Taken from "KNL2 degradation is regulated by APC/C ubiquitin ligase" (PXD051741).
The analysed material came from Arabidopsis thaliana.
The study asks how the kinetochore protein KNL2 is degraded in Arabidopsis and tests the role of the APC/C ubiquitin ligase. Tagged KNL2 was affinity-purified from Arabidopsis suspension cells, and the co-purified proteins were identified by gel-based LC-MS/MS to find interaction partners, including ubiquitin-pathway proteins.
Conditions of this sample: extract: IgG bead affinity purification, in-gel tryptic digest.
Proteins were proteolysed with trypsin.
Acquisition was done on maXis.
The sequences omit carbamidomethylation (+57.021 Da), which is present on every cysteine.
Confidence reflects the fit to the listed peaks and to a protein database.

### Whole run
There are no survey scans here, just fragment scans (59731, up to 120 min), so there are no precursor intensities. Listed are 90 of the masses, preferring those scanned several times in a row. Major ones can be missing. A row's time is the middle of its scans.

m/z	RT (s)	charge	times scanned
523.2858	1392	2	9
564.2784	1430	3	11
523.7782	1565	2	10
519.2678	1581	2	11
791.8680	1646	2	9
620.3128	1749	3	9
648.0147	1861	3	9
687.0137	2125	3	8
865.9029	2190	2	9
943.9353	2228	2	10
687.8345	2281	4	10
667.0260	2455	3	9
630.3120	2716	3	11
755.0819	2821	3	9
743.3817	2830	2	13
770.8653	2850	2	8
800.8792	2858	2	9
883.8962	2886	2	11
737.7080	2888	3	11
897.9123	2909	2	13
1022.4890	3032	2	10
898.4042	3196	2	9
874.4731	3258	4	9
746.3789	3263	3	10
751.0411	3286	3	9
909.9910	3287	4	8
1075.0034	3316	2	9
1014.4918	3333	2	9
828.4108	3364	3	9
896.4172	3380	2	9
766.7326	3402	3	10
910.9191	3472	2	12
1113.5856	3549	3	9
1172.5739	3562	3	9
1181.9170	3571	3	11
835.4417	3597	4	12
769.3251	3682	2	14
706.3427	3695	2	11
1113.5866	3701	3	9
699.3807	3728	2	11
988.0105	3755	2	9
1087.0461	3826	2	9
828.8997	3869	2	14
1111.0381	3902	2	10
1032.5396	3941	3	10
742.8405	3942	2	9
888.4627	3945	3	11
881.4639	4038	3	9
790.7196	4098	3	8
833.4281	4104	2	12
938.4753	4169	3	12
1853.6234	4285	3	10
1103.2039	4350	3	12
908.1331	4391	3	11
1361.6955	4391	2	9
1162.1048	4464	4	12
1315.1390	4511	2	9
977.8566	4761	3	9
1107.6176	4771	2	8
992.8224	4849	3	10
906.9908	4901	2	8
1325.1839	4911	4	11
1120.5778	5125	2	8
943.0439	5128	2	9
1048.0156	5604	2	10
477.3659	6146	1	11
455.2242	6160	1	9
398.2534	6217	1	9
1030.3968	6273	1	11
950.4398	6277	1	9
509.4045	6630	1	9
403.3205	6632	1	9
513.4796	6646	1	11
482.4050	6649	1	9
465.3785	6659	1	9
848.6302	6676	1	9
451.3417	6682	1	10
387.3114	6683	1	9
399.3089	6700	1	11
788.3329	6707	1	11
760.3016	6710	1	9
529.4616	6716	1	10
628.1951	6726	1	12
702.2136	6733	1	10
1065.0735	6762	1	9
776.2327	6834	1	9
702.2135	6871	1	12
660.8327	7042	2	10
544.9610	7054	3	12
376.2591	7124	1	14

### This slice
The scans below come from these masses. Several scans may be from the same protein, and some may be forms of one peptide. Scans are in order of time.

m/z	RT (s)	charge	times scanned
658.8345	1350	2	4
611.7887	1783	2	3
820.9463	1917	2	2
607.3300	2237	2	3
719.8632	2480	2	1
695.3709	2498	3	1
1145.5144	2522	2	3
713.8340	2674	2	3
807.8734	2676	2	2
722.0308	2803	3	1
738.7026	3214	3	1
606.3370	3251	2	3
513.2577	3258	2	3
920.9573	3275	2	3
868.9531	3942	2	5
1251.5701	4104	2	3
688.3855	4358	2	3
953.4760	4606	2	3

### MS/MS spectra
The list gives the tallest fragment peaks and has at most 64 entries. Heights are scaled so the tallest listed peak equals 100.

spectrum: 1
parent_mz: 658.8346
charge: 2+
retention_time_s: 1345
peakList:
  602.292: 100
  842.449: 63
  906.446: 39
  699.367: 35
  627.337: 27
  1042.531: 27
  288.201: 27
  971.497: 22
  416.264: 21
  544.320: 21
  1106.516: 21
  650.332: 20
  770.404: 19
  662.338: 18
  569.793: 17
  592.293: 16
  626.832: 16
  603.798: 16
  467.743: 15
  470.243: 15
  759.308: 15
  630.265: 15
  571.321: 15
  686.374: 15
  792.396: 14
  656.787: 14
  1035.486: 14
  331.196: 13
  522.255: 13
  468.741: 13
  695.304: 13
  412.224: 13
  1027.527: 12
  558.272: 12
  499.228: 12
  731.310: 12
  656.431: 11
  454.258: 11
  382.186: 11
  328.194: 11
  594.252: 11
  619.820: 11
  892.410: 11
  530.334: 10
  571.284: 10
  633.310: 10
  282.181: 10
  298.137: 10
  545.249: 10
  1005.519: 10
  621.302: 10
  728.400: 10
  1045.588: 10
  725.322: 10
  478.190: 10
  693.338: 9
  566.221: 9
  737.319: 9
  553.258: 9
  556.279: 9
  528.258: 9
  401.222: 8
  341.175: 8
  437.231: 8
Shortlist: {"LPAENM[Oxidation]TQQIR": "99%"}
Protein: PB1 domain-containing protein (AN1_LOCUS7164, A0A654EQW2)
Ion assignments: y2 at 288.20, y3 at 416.26, y4 at 544.32, y6 at 792.40, y7 at 906.45, y8 at 1035.49, y9 at 1106.52, y10++ at 602.29, b3 at 282.18, y6-CH4SO at 728.40, y7-CH4SO at 842.45, y9-CH4SO at 1042.53, y9-NH3++ at 545.25, parent-CH4SO++ at 626.83, internal PAE at 298.14

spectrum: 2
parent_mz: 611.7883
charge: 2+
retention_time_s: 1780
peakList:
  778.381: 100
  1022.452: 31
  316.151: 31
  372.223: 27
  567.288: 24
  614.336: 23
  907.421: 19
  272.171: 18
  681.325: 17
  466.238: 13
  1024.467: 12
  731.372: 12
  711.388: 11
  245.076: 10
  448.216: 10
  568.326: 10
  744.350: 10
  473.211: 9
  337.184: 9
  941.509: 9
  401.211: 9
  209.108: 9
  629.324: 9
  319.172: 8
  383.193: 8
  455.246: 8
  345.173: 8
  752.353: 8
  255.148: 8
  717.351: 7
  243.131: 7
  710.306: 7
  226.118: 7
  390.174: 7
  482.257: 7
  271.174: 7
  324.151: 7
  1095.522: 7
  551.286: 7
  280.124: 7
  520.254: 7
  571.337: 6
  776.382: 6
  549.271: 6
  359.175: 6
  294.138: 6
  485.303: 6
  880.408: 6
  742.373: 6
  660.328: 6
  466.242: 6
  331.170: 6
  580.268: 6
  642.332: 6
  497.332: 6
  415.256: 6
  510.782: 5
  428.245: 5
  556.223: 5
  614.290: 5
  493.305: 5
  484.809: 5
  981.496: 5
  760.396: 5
Shortlist: {"SLDEPNTFGSR": "99%"}
Protein: Heat shock protein 90-2 (HSP90-2, P55737) (or a close relative)
Ion assignments: y3 at 319.17, y4 at 466.24, y5 at 567.29, y6 at 681.33, y7 at 778.38, y8 at 907.42, y9 at 1022.45, b3 at 316.15, y5-H2O at 549.27

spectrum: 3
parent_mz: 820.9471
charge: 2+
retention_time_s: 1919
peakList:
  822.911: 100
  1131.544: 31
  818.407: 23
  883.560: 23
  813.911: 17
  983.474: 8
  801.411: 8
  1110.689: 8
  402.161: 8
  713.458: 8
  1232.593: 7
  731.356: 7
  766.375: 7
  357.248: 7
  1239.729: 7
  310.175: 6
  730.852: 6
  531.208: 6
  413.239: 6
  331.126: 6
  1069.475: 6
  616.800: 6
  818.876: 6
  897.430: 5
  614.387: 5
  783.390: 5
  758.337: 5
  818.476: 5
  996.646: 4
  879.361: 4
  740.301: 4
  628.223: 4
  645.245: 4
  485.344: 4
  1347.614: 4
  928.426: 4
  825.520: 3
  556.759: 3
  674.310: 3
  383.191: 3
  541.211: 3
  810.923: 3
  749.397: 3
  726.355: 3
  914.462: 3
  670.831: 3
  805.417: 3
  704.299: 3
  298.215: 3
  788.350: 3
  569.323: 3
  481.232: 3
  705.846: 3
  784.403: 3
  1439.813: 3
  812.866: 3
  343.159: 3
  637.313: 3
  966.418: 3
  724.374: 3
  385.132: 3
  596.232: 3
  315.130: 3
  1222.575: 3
Shortlist: {"SNEAENIAVVEKPLK": "99%"}
Protein: Isoamylase 1, chloroplastic (ISA1, O04196)
Ion assignments: y3 at 357.25, y4 at 485.34, y5 at 614.39, y6 at 713.46, y8 at 883.56, y9 at 996.65, y10 at 1110.69, y11 at 1239.73, y13 at 1439.81, b3 at 331.13, b4 at 402.16, b5 at 531.21, b6 at 645.25, b7 at 758.34, b9 at 928.43, b4-NH3 at 385.13, b6-NH3 at 628.22, internal NEA at 315.13

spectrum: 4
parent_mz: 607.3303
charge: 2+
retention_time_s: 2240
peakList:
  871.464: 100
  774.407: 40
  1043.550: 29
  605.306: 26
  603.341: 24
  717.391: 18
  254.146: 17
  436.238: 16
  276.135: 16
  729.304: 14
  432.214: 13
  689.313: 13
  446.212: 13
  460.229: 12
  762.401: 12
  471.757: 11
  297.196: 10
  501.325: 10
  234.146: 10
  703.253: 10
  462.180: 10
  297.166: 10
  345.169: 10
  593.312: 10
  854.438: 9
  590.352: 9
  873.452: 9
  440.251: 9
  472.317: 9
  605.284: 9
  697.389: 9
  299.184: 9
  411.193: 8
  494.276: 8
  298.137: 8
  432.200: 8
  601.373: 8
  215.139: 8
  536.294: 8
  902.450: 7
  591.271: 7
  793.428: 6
Shortlist: {"GITAPGNIDSLR": "99%"}
Protein: Protein NEDD1 (NEDD1, B3H5K9)
Ion assignments: y5 at 603.34, y6 at 717.39, y7 at 774.41, y8 at 871.46, y8++ at 436.24, y9++ at 471.76, y10 at 1043.55, b5 at 440.25, y8-NH3 at 854.44, b3-H2O at 254.15, b7-H2O at 593.31, internal IT at 215.14

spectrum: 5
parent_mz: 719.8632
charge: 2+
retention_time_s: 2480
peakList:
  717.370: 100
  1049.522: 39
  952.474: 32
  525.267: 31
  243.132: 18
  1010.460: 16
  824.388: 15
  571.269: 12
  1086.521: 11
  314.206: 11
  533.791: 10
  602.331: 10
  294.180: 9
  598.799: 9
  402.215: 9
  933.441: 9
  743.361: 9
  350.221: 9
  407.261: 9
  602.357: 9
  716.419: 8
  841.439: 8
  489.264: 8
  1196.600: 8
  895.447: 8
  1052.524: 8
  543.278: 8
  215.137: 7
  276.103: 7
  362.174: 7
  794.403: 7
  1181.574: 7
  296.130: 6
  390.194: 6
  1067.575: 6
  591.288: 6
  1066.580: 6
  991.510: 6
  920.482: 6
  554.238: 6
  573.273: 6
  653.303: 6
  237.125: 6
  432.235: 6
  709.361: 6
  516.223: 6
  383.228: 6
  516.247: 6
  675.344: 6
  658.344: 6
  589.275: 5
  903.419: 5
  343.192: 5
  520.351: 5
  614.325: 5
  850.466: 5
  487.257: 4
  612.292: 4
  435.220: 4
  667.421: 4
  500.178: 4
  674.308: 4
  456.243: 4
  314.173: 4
Shortlist: {"IEFPGTYQGVAEK": "90%"}
Protein: Isoamylase 1, chloroplastic (ISA1, O04196)
Ion assignments: y7 at 794.40, y8 at 895.45, y9 at 952.47, y10 at 1049.52, y10++ at 525.27, y11 at 1196.60, y11++ at 598.80, b2 at 243.13, b4 at 487.26, a2 at 215.14

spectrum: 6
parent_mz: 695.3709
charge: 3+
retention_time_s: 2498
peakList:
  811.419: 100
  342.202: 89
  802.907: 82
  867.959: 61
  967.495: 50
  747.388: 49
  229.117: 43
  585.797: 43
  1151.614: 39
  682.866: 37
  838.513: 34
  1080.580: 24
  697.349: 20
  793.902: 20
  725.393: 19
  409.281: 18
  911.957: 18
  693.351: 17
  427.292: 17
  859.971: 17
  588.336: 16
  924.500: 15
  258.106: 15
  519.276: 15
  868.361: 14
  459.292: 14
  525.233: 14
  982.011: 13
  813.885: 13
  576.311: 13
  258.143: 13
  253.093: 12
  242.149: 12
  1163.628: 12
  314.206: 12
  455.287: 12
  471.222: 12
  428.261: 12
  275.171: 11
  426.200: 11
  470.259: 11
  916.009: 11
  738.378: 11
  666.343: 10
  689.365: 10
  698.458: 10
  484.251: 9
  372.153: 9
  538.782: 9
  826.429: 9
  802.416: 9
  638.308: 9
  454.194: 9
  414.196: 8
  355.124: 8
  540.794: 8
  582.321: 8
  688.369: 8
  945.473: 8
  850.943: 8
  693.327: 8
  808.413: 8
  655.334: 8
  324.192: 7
Shortlist: {"DHLVVDNKPSSLLFPSSTK": "90%"}
Protein: a variant or close relative of Protein NEDD1 (NEDD1, B3H5K9)
Ion assignments: y5 at 519.28, y6 at 666.34, y11 at 1163.63, y11++ at 582.32, y16++ at 859.97, b2 at 253.09, parent-H2O+++ at 689.37

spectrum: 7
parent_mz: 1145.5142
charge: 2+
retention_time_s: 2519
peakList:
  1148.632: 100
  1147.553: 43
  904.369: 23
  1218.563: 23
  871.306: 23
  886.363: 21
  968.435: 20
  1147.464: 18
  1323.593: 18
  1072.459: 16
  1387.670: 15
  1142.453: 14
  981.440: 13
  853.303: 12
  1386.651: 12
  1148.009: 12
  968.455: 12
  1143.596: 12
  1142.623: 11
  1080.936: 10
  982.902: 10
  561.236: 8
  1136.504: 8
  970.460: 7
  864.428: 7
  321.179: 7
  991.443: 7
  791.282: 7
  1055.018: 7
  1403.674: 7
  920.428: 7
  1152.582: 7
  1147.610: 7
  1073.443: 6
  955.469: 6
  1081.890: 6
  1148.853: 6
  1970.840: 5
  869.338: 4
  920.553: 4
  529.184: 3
Shortlist: {"TTDGWDDLPAPSGGGGGGGGSAVSSK": "60%"}
Protein: PB1 domain-containing protein (AN1_LOCUS7164, A0A654EQW2), if the peptide is right
Ion assignments: y3 at 321.18, y12 at 920.43, y16 at 1218.56, y18 at 1386.65, b5 at 561.24, b7 at 791.28, b8 at 904.37, b10 at 1072.46, b8-H2O at 886.36, parent-H2O++ at 1136.50

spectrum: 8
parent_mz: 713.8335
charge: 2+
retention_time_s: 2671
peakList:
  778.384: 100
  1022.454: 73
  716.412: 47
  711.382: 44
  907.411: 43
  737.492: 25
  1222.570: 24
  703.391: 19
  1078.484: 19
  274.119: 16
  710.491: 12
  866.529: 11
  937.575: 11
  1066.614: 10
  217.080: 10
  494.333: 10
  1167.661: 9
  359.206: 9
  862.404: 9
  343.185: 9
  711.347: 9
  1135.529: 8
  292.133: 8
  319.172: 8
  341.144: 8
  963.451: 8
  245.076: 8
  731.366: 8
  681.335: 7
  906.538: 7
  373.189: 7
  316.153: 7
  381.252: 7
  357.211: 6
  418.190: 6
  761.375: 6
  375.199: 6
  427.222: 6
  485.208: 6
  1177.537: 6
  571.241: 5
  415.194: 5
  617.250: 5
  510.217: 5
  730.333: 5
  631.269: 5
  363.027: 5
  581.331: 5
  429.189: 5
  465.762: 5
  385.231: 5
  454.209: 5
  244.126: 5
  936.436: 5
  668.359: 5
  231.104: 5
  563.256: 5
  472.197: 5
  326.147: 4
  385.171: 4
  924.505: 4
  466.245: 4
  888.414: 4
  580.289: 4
Relative to scan 2, this peptide measures about 204.09 Da heavier. The peaks in common include scan 2's y3, y4, y6, y7, y8 and y9.
Shortlist: {"GFSLDEPNTFGSR": "99%"}
Protein: Heat shock protein 90-2 (HSP90-2, P55737) (or a close relative)
Ion assignments: y3 at 319.17, y4 at 466.25, y6 at 681.34, y7 at 778.38, y8 at 907.41, y8++ at 454.21, y9 at 1022.45, y10 at 1135.53, y11 at 1222.57, b3 at 292.13, b3-H2O at 274.12, b6-H2O at 631.27, internal SLD at 316.15, internal EPN at 341.14

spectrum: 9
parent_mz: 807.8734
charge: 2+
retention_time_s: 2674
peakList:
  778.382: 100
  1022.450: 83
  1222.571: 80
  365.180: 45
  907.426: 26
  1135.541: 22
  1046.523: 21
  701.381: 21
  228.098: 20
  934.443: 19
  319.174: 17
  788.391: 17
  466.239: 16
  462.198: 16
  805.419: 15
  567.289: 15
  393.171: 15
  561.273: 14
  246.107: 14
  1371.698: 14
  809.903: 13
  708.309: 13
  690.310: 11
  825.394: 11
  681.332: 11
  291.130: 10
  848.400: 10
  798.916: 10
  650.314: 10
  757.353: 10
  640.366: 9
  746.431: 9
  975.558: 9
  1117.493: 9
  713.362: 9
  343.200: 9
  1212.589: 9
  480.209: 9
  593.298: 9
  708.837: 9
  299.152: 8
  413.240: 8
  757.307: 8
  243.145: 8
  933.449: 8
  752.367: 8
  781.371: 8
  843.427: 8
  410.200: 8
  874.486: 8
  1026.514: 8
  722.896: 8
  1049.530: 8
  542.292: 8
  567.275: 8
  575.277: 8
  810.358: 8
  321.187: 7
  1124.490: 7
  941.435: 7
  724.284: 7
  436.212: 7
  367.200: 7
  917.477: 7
Compared with scan 8, the neutral mass is about 188.08 Da heavier. Recurring here: that scan's y3, y4, y6, y7, y8, y9, y10 and y11. Shifted by that mass: scan 8's b3 to 480.21 (b5 here).
Shortlist: {"TSGFSLDEPNTFGSR": "99%"}
Protein: Heat shock protein 90-2 (HSP90-2, P55737) (or a close relative)
Ion assignments: y3 at 319.17, y4 at 466.24, y5 at 567.29, y6 at 681.33, y7 at 778.38, y8 at 907.43, y9 at 1022.45, y10 at 1135.54, y11 at 1222.57, y14++ at 757.35, b3 at 246.11, b4 at 393.17, b5 at 480.21, b6 at 593.30, b7 at 708.31, b3-H2O at 228.10, b5-H2O at 462.20, b6-H2O at 575.28, b7-H2O at 690.31, a4 at 365.18

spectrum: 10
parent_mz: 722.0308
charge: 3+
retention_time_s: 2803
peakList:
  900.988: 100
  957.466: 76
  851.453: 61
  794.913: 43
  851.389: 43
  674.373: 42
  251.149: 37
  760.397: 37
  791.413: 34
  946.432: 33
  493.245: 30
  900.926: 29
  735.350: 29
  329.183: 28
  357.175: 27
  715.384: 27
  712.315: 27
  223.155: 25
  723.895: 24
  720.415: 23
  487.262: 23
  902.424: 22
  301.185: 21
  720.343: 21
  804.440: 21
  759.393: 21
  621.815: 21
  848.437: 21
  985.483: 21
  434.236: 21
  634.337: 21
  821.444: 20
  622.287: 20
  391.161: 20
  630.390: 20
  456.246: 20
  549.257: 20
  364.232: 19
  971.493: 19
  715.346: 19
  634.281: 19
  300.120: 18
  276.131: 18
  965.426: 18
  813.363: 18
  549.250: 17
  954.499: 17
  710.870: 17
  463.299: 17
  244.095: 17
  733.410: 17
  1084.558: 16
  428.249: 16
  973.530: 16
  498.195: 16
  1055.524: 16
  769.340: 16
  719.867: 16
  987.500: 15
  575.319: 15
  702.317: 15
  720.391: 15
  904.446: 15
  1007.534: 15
Shortlist: {"HLLVTAGDDGTVHLWDTTGR": "99%"}
Protein: Protein NEDD1 (NEDD1, B3H5K9)
Ion assignments: y4 at 434.24, y5 at 549.26, y6 at 735.35, y7 at 848.44, y8 at 985.48, y8++ at 493.25, y9 at 1084.56, y11++ at 621.82, y16++ at 851.39, y17++ at 900.93, y18++ at 957.47, b2 at 251.15, b3 at 364.23, b4 at 463.30, b14++ at 715.38, b9-H2O at 904.45, a2 at 223.16, internal VTAG at 329.18

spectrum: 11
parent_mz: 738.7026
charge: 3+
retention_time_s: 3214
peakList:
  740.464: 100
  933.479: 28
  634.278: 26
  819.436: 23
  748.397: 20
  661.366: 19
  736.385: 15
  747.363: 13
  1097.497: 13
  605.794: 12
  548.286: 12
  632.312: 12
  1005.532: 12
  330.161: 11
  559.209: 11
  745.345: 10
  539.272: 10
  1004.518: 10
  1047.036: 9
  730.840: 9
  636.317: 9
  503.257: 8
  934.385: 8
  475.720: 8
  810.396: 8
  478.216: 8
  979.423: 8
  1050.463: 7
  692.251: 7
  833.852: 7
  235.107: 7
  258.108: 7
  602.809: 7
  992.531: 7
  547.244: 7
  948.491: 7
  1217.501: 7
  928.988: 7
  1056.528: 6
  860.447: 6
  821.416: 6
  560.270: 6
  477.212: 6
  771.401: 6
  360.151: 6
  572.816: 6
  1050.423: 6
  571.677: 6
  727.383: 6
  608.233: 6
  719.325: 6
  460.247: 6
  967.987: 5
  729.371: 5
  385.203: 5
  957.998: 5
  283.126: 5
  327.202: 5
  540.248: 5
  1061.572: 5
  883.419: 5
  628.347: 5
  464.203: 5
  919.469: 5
Shortlist: {"DFPLSHGQTNLANASLEFPR": "90%"}
Protein: a variant or close relative of Protein NEDD1 (NEDD1, B3H5K9)
Ion assignments: y4 at 548.29, y5 at 661.37, y6 at 748.40, y7 at 819.44, y8 at 933.48, y9 at 1004.52, b3 at 360.15, b5 at 560.27, b10 at 1097.50, b11++ at 605.79, y17-NH3++ at 919.47, y18-NH3++ at 967.99, b10-H2O++ at 540.25, b12-H2O++ at 632.31, a2 at 235.11

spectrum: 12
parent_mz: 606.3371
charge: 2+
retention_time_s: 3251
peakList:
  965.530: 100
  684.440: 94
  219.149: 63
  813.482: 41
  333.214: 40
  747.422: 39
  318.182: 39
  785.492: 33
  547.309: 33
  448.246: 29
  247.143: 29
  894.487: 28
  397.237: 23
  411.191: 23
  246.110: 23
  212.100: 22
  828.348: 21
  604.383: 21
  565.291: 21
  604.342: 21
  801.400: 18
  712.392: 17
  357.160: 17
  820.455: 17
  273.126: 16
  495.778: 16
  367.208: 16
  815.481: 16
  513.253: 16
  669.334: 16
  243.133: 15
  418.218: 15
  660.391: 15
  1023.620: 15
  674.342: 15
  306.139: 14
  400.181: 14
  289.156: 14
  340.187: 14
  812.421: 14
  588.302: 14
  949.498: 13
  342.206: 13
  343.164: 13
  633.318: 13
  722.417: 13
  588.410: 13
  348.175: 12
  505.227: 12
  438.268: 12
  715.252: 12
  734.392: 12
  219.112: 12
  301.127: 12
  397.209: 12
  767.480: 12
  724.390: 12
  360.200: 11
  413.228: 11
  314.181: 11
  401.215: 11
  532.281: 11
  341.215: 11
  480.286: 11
Shortlist: {"FVAFSLVDSVK": "99%"}
Protein: Isoamylase 1, chloroplastic (ISA1, O04196)
Ion assignments: y3 at 333.21, y4 at 448.25, y5 at 547.31, y6 at 660.39, y7 at 747.42, y8 at 894.49, y9 at 965.53, b2 at 247.14, b3 at 318.18, a2 at 219.15

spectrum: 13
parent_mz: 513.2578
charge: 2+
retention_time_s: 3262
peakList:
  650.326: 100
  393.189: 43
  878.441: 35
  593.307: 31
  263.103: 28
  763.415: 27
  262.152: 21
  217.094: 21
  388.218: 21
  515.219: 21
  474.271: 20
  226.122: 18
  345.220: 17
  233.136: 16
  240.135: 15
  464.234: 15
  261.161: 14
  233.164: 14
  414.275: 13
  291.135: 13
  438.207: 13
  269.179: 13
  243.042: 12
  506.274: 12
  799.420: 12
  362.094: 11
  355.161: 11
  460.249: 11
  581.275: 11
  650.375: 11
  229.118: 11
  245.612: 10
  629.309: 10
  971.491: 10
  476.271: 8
Shortlist: {"FDLGSIMSR": "99%"}
Protein: Isoamylase 1, chloroplastic (ISA1, O04196)
Ion assignments: y2 at 262.15, y3 at 393.19, y4 at 506.27, y5 at 593.31, y6 at 650.33, y7 at 763.42, y8 at 878.44, b2 at 263.10, internal DL at 229.12

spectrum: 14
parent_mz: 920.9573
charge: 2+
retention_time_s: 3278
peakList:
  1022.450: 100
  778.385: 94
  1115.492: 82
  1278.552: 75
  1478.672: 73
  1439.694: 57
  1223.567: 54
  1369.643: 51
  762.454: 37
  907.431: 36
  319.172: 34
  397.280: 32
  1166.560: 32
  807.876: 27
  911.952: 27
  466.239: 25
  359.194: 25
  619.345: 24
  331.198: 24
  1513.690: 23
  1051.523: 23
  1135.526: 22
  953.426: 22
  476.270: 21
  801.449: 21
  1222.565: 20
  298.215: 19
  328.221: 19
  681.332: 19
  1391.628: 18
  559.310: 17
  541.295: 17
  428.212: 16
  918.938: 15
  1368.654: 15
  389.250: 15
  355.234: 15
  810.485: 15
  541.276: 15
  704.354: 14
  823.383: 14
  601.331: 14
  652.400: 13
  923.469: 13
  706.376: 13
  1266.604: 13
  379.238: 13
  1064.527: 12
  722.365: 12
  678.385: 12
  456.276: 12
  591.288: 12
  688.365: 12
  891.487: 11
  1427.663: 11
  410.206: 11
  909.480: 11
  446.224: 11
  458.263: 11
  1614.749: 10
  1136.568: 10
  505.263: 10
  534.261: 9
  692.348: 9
Compared with scan 9, the neutral mass is about 226.17 Da heavier. Recurring here: scan 9's y3, y4, y6, y7, y8, y9, y10 and y11. Shifted by that mass: that scan's b4 to 619.35 (b6 here), b5 to 706.38 (b7 here).
Shortlist: {"LLTSGFSLDEPNTFGSR": "99%"}
Protein: Heat shock protein 90-2 (HSP90-2, P55737) (or a close relative)
Ion assignments: y3 at 319.17, y4 at 466.24, y6 at 681.33, y7 at 778.39, y8 at 907.43, y9 at 1022.45, y10 at 1135.53, y11 at 1222.57, y12 at 1369.64, y14 at 1513.69, y15 at 1614.75, y15++ at 807.88, b3 at 328.22, b6 at 619.35, b7 at 706.38, b6-H2O at 601.33, b7-H2O at 688.37, b8-H2O at 801.45, a7 at 678.39, parent-H2O++ at 911.95, internal LTSG at 359.19

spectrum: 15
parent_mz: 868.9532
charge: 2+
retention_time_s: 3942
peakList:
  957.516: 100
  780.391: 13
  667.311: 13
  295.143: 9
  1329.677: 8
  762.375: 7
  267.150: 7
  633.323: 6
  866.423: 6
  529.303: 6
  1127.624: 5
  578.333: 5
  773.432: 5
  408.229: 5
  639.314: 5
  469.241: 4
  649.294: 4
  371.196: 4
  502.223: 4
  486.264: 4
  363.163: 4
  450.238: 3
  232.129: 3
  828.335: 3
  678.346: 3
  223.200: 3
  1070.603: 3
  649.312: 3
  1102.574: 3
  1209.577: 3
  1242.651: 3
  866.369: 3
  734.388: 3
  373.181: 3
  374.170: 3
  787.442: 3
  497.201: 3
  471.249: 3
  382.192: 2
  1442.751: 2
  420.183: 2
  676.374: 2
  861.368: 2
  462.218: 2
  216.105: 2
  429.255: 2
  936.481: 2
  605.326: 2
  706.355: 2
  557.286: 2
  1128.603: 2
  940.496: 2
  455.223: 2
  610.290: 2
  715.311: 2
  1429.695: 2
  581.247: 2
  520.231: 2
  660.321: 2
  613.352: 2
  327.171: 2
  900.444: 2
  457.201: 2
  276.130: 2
Shortlist: {"FFISDGLPSPFGPTVR": "99%"}
Protein: Isoamylase 1, chloroplastic (ISA1, O04196)
Ion assignments: y5 at 529.30, y6 at 676.37, y7 at 773.43, y9 at 957.52, y10 at 1070.60, y11 at 1127.62, y12 at 1242.65, y13 at 1329.68, y14 at 1442.75, b2 at 295.14, b3 at 408.23, b5 at 610.29, b6 at 667.31, b7 at 780.39, y9-NH3 at 940.50, b6-H2O at 649.29, b7-H2O at 762.38, a2 at 267.15, a6 at 639.31

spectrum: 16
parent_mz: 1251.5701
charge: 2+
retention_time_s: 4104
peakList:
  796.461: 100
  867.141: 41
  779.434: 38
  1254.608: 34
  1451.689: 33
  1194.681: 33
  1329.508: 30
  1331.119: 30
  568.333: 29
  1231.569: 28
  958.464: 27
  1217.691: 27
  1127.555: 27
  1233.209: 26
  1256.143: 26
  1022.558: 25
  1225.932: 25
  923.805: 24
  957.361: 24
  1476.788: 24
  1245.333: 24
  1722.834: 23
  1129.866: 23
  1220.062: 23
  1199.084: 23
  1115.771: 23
Shortlist: {"ANDSYNDDMGVFSPIIDVSSVEK": "60%"}
Protein: Protein NEDD1 (NEDD1, B3H5K9), if the peptide is right
Ion assignments: y14 at 1476.79, y16 at 1722.83, b12 at 1329.51

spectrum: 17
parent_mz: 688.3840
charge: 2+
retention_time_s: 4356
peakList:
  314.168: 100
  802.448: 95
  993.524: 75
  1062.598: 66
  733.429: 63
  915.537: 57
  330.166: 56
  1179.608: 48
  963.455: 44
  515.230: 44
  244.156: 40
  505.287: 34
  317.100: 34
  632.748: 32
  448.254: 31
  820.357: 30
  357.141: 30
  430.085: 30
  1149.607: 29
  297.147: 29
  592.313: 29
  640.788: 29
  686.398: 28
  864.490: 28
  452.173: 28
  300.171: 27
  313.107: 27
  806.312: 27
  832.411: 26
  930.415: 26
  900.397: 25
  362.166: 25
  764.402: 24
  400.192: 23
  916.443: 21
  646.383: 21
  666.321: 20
Shortlist: {"DVVFLPISGLMGK": "99%"}
Protein: T10O22.4 (Q9LM39)
Ion assignments: y4 at 448.25, y5 at 505.29, y6 at 592.31, y8 at 802.45, y9 at 915.54, y10 at 1062.60, b3 at 314.17

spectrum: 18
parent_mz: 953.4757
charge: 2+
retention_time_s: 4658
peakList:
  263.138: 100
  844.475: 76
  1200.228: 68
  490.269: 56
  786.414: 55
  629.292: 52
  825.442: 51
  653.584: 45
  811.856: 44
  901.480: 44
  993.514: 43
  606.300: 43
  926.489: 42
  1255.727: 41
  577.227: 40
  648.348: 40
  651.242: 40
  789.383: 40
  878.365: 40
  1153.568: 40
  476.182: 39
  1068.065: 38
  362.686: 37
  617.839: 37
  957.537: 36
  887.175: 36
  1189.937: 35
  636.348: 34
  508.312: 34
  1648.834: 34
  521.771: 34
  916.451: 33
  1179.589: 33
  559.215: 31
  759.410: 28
Shortlist: {"SDDWFLNALNSAGLLNR": "90%"}
Protein: PB1 domain-containing protein (AN1_LOCUS7164, A0A654EQW2)
Ion assignments: y8 at 844.48, y9 at 957.54, y12 at 1255.73, b5 at 651.24, b7 at 878.37, y14-NH3++ at 786.41

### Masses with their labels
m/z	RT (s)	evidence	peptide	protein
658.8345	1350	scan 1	LPAENM[Oxidation]TQQIR	PB1 domain-containing protein (A0A654EQW2)
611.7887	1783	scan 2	SLDEPNTFGSR	HSP90-2 (or a close relative)
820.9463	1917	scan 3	SNEAENIAVVEKPLK	ISA1
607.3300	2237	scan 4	GITAPGNIDSLR	NEDD1
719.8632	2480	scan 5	IEFPGTYQGVAEK	ISA1
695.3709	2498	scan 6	DHLVVDNKPSSLLFPSSTK	a variant or close relative of NEDD1
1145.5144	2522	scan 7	TTDGWDDLPAPSGGGGGGGGSAVSSK (uncertain)	PB1 domain-containing protein (A0A654EQW2), if the peptide is right
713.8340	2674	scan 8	GFSLDEPNTFGSR	HSP90-2 (or a close relative)
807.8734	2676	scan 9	TSGFSLDEPNTFGSR	HSP90-2 (or a close relative)
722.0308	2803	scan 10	HLLVTAGDDGTVHLWDTTGR	NEDD1
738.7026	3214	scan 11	DFPLSHGQTNLANASLEFPR	a variant or close relative of NEDD1
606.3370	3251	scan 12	FVAFSLVDSVK	ISA1
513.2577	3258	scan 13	FDLGSIMSR	ISA1
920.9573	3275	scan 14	LLTSGFSLDEPNTFGSR	HSP90-2 (or a close relative)
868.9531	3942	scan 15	FFISDGLPSPFGPTVR	ISA1
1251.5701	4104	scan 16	ANDSYNDDMGVFSPIIDVSSVEK (uncertain)	NEDD1, if the peptide is right
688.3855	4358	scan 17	DVVFLPISGLMGK	T10O22.4 (Q9LM39)
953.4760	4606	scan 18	SDDWFLNALNSAGLLNR	PB1 domain-containing protein (A0A654EQW2)

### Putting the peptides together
- Scans 1 and 18: 2 peptides of PB1 domain-containing protein (AN1_LOCUS7164, A0A654EQW2). These scans cover residues 199-215 and 705-715 of its 720 residues. Scan 7 may belong here too.
- Scans 2, 8, 9 and 14: 4 peptides of Heat shock protein 90-2 (HSP90-2, P55737). These scans cover residues 642-658 of its 699 residues. Each could also come from a close relative.
- Scans 3, 5, 12, 13 and 15: 5 peptides of Isoamylase 1, chloroplastic (ISA1, O04196). These scans cover residues 49-63, 67-82, 236-248, 409-417 and 691-701 of its 783 residues.
- Scans 4, 6, 10 and 11: 4 peptides of Protein NEDD1 (NEDD1, B3H5K9) or of its close relatives. Scan 16 may belong here too.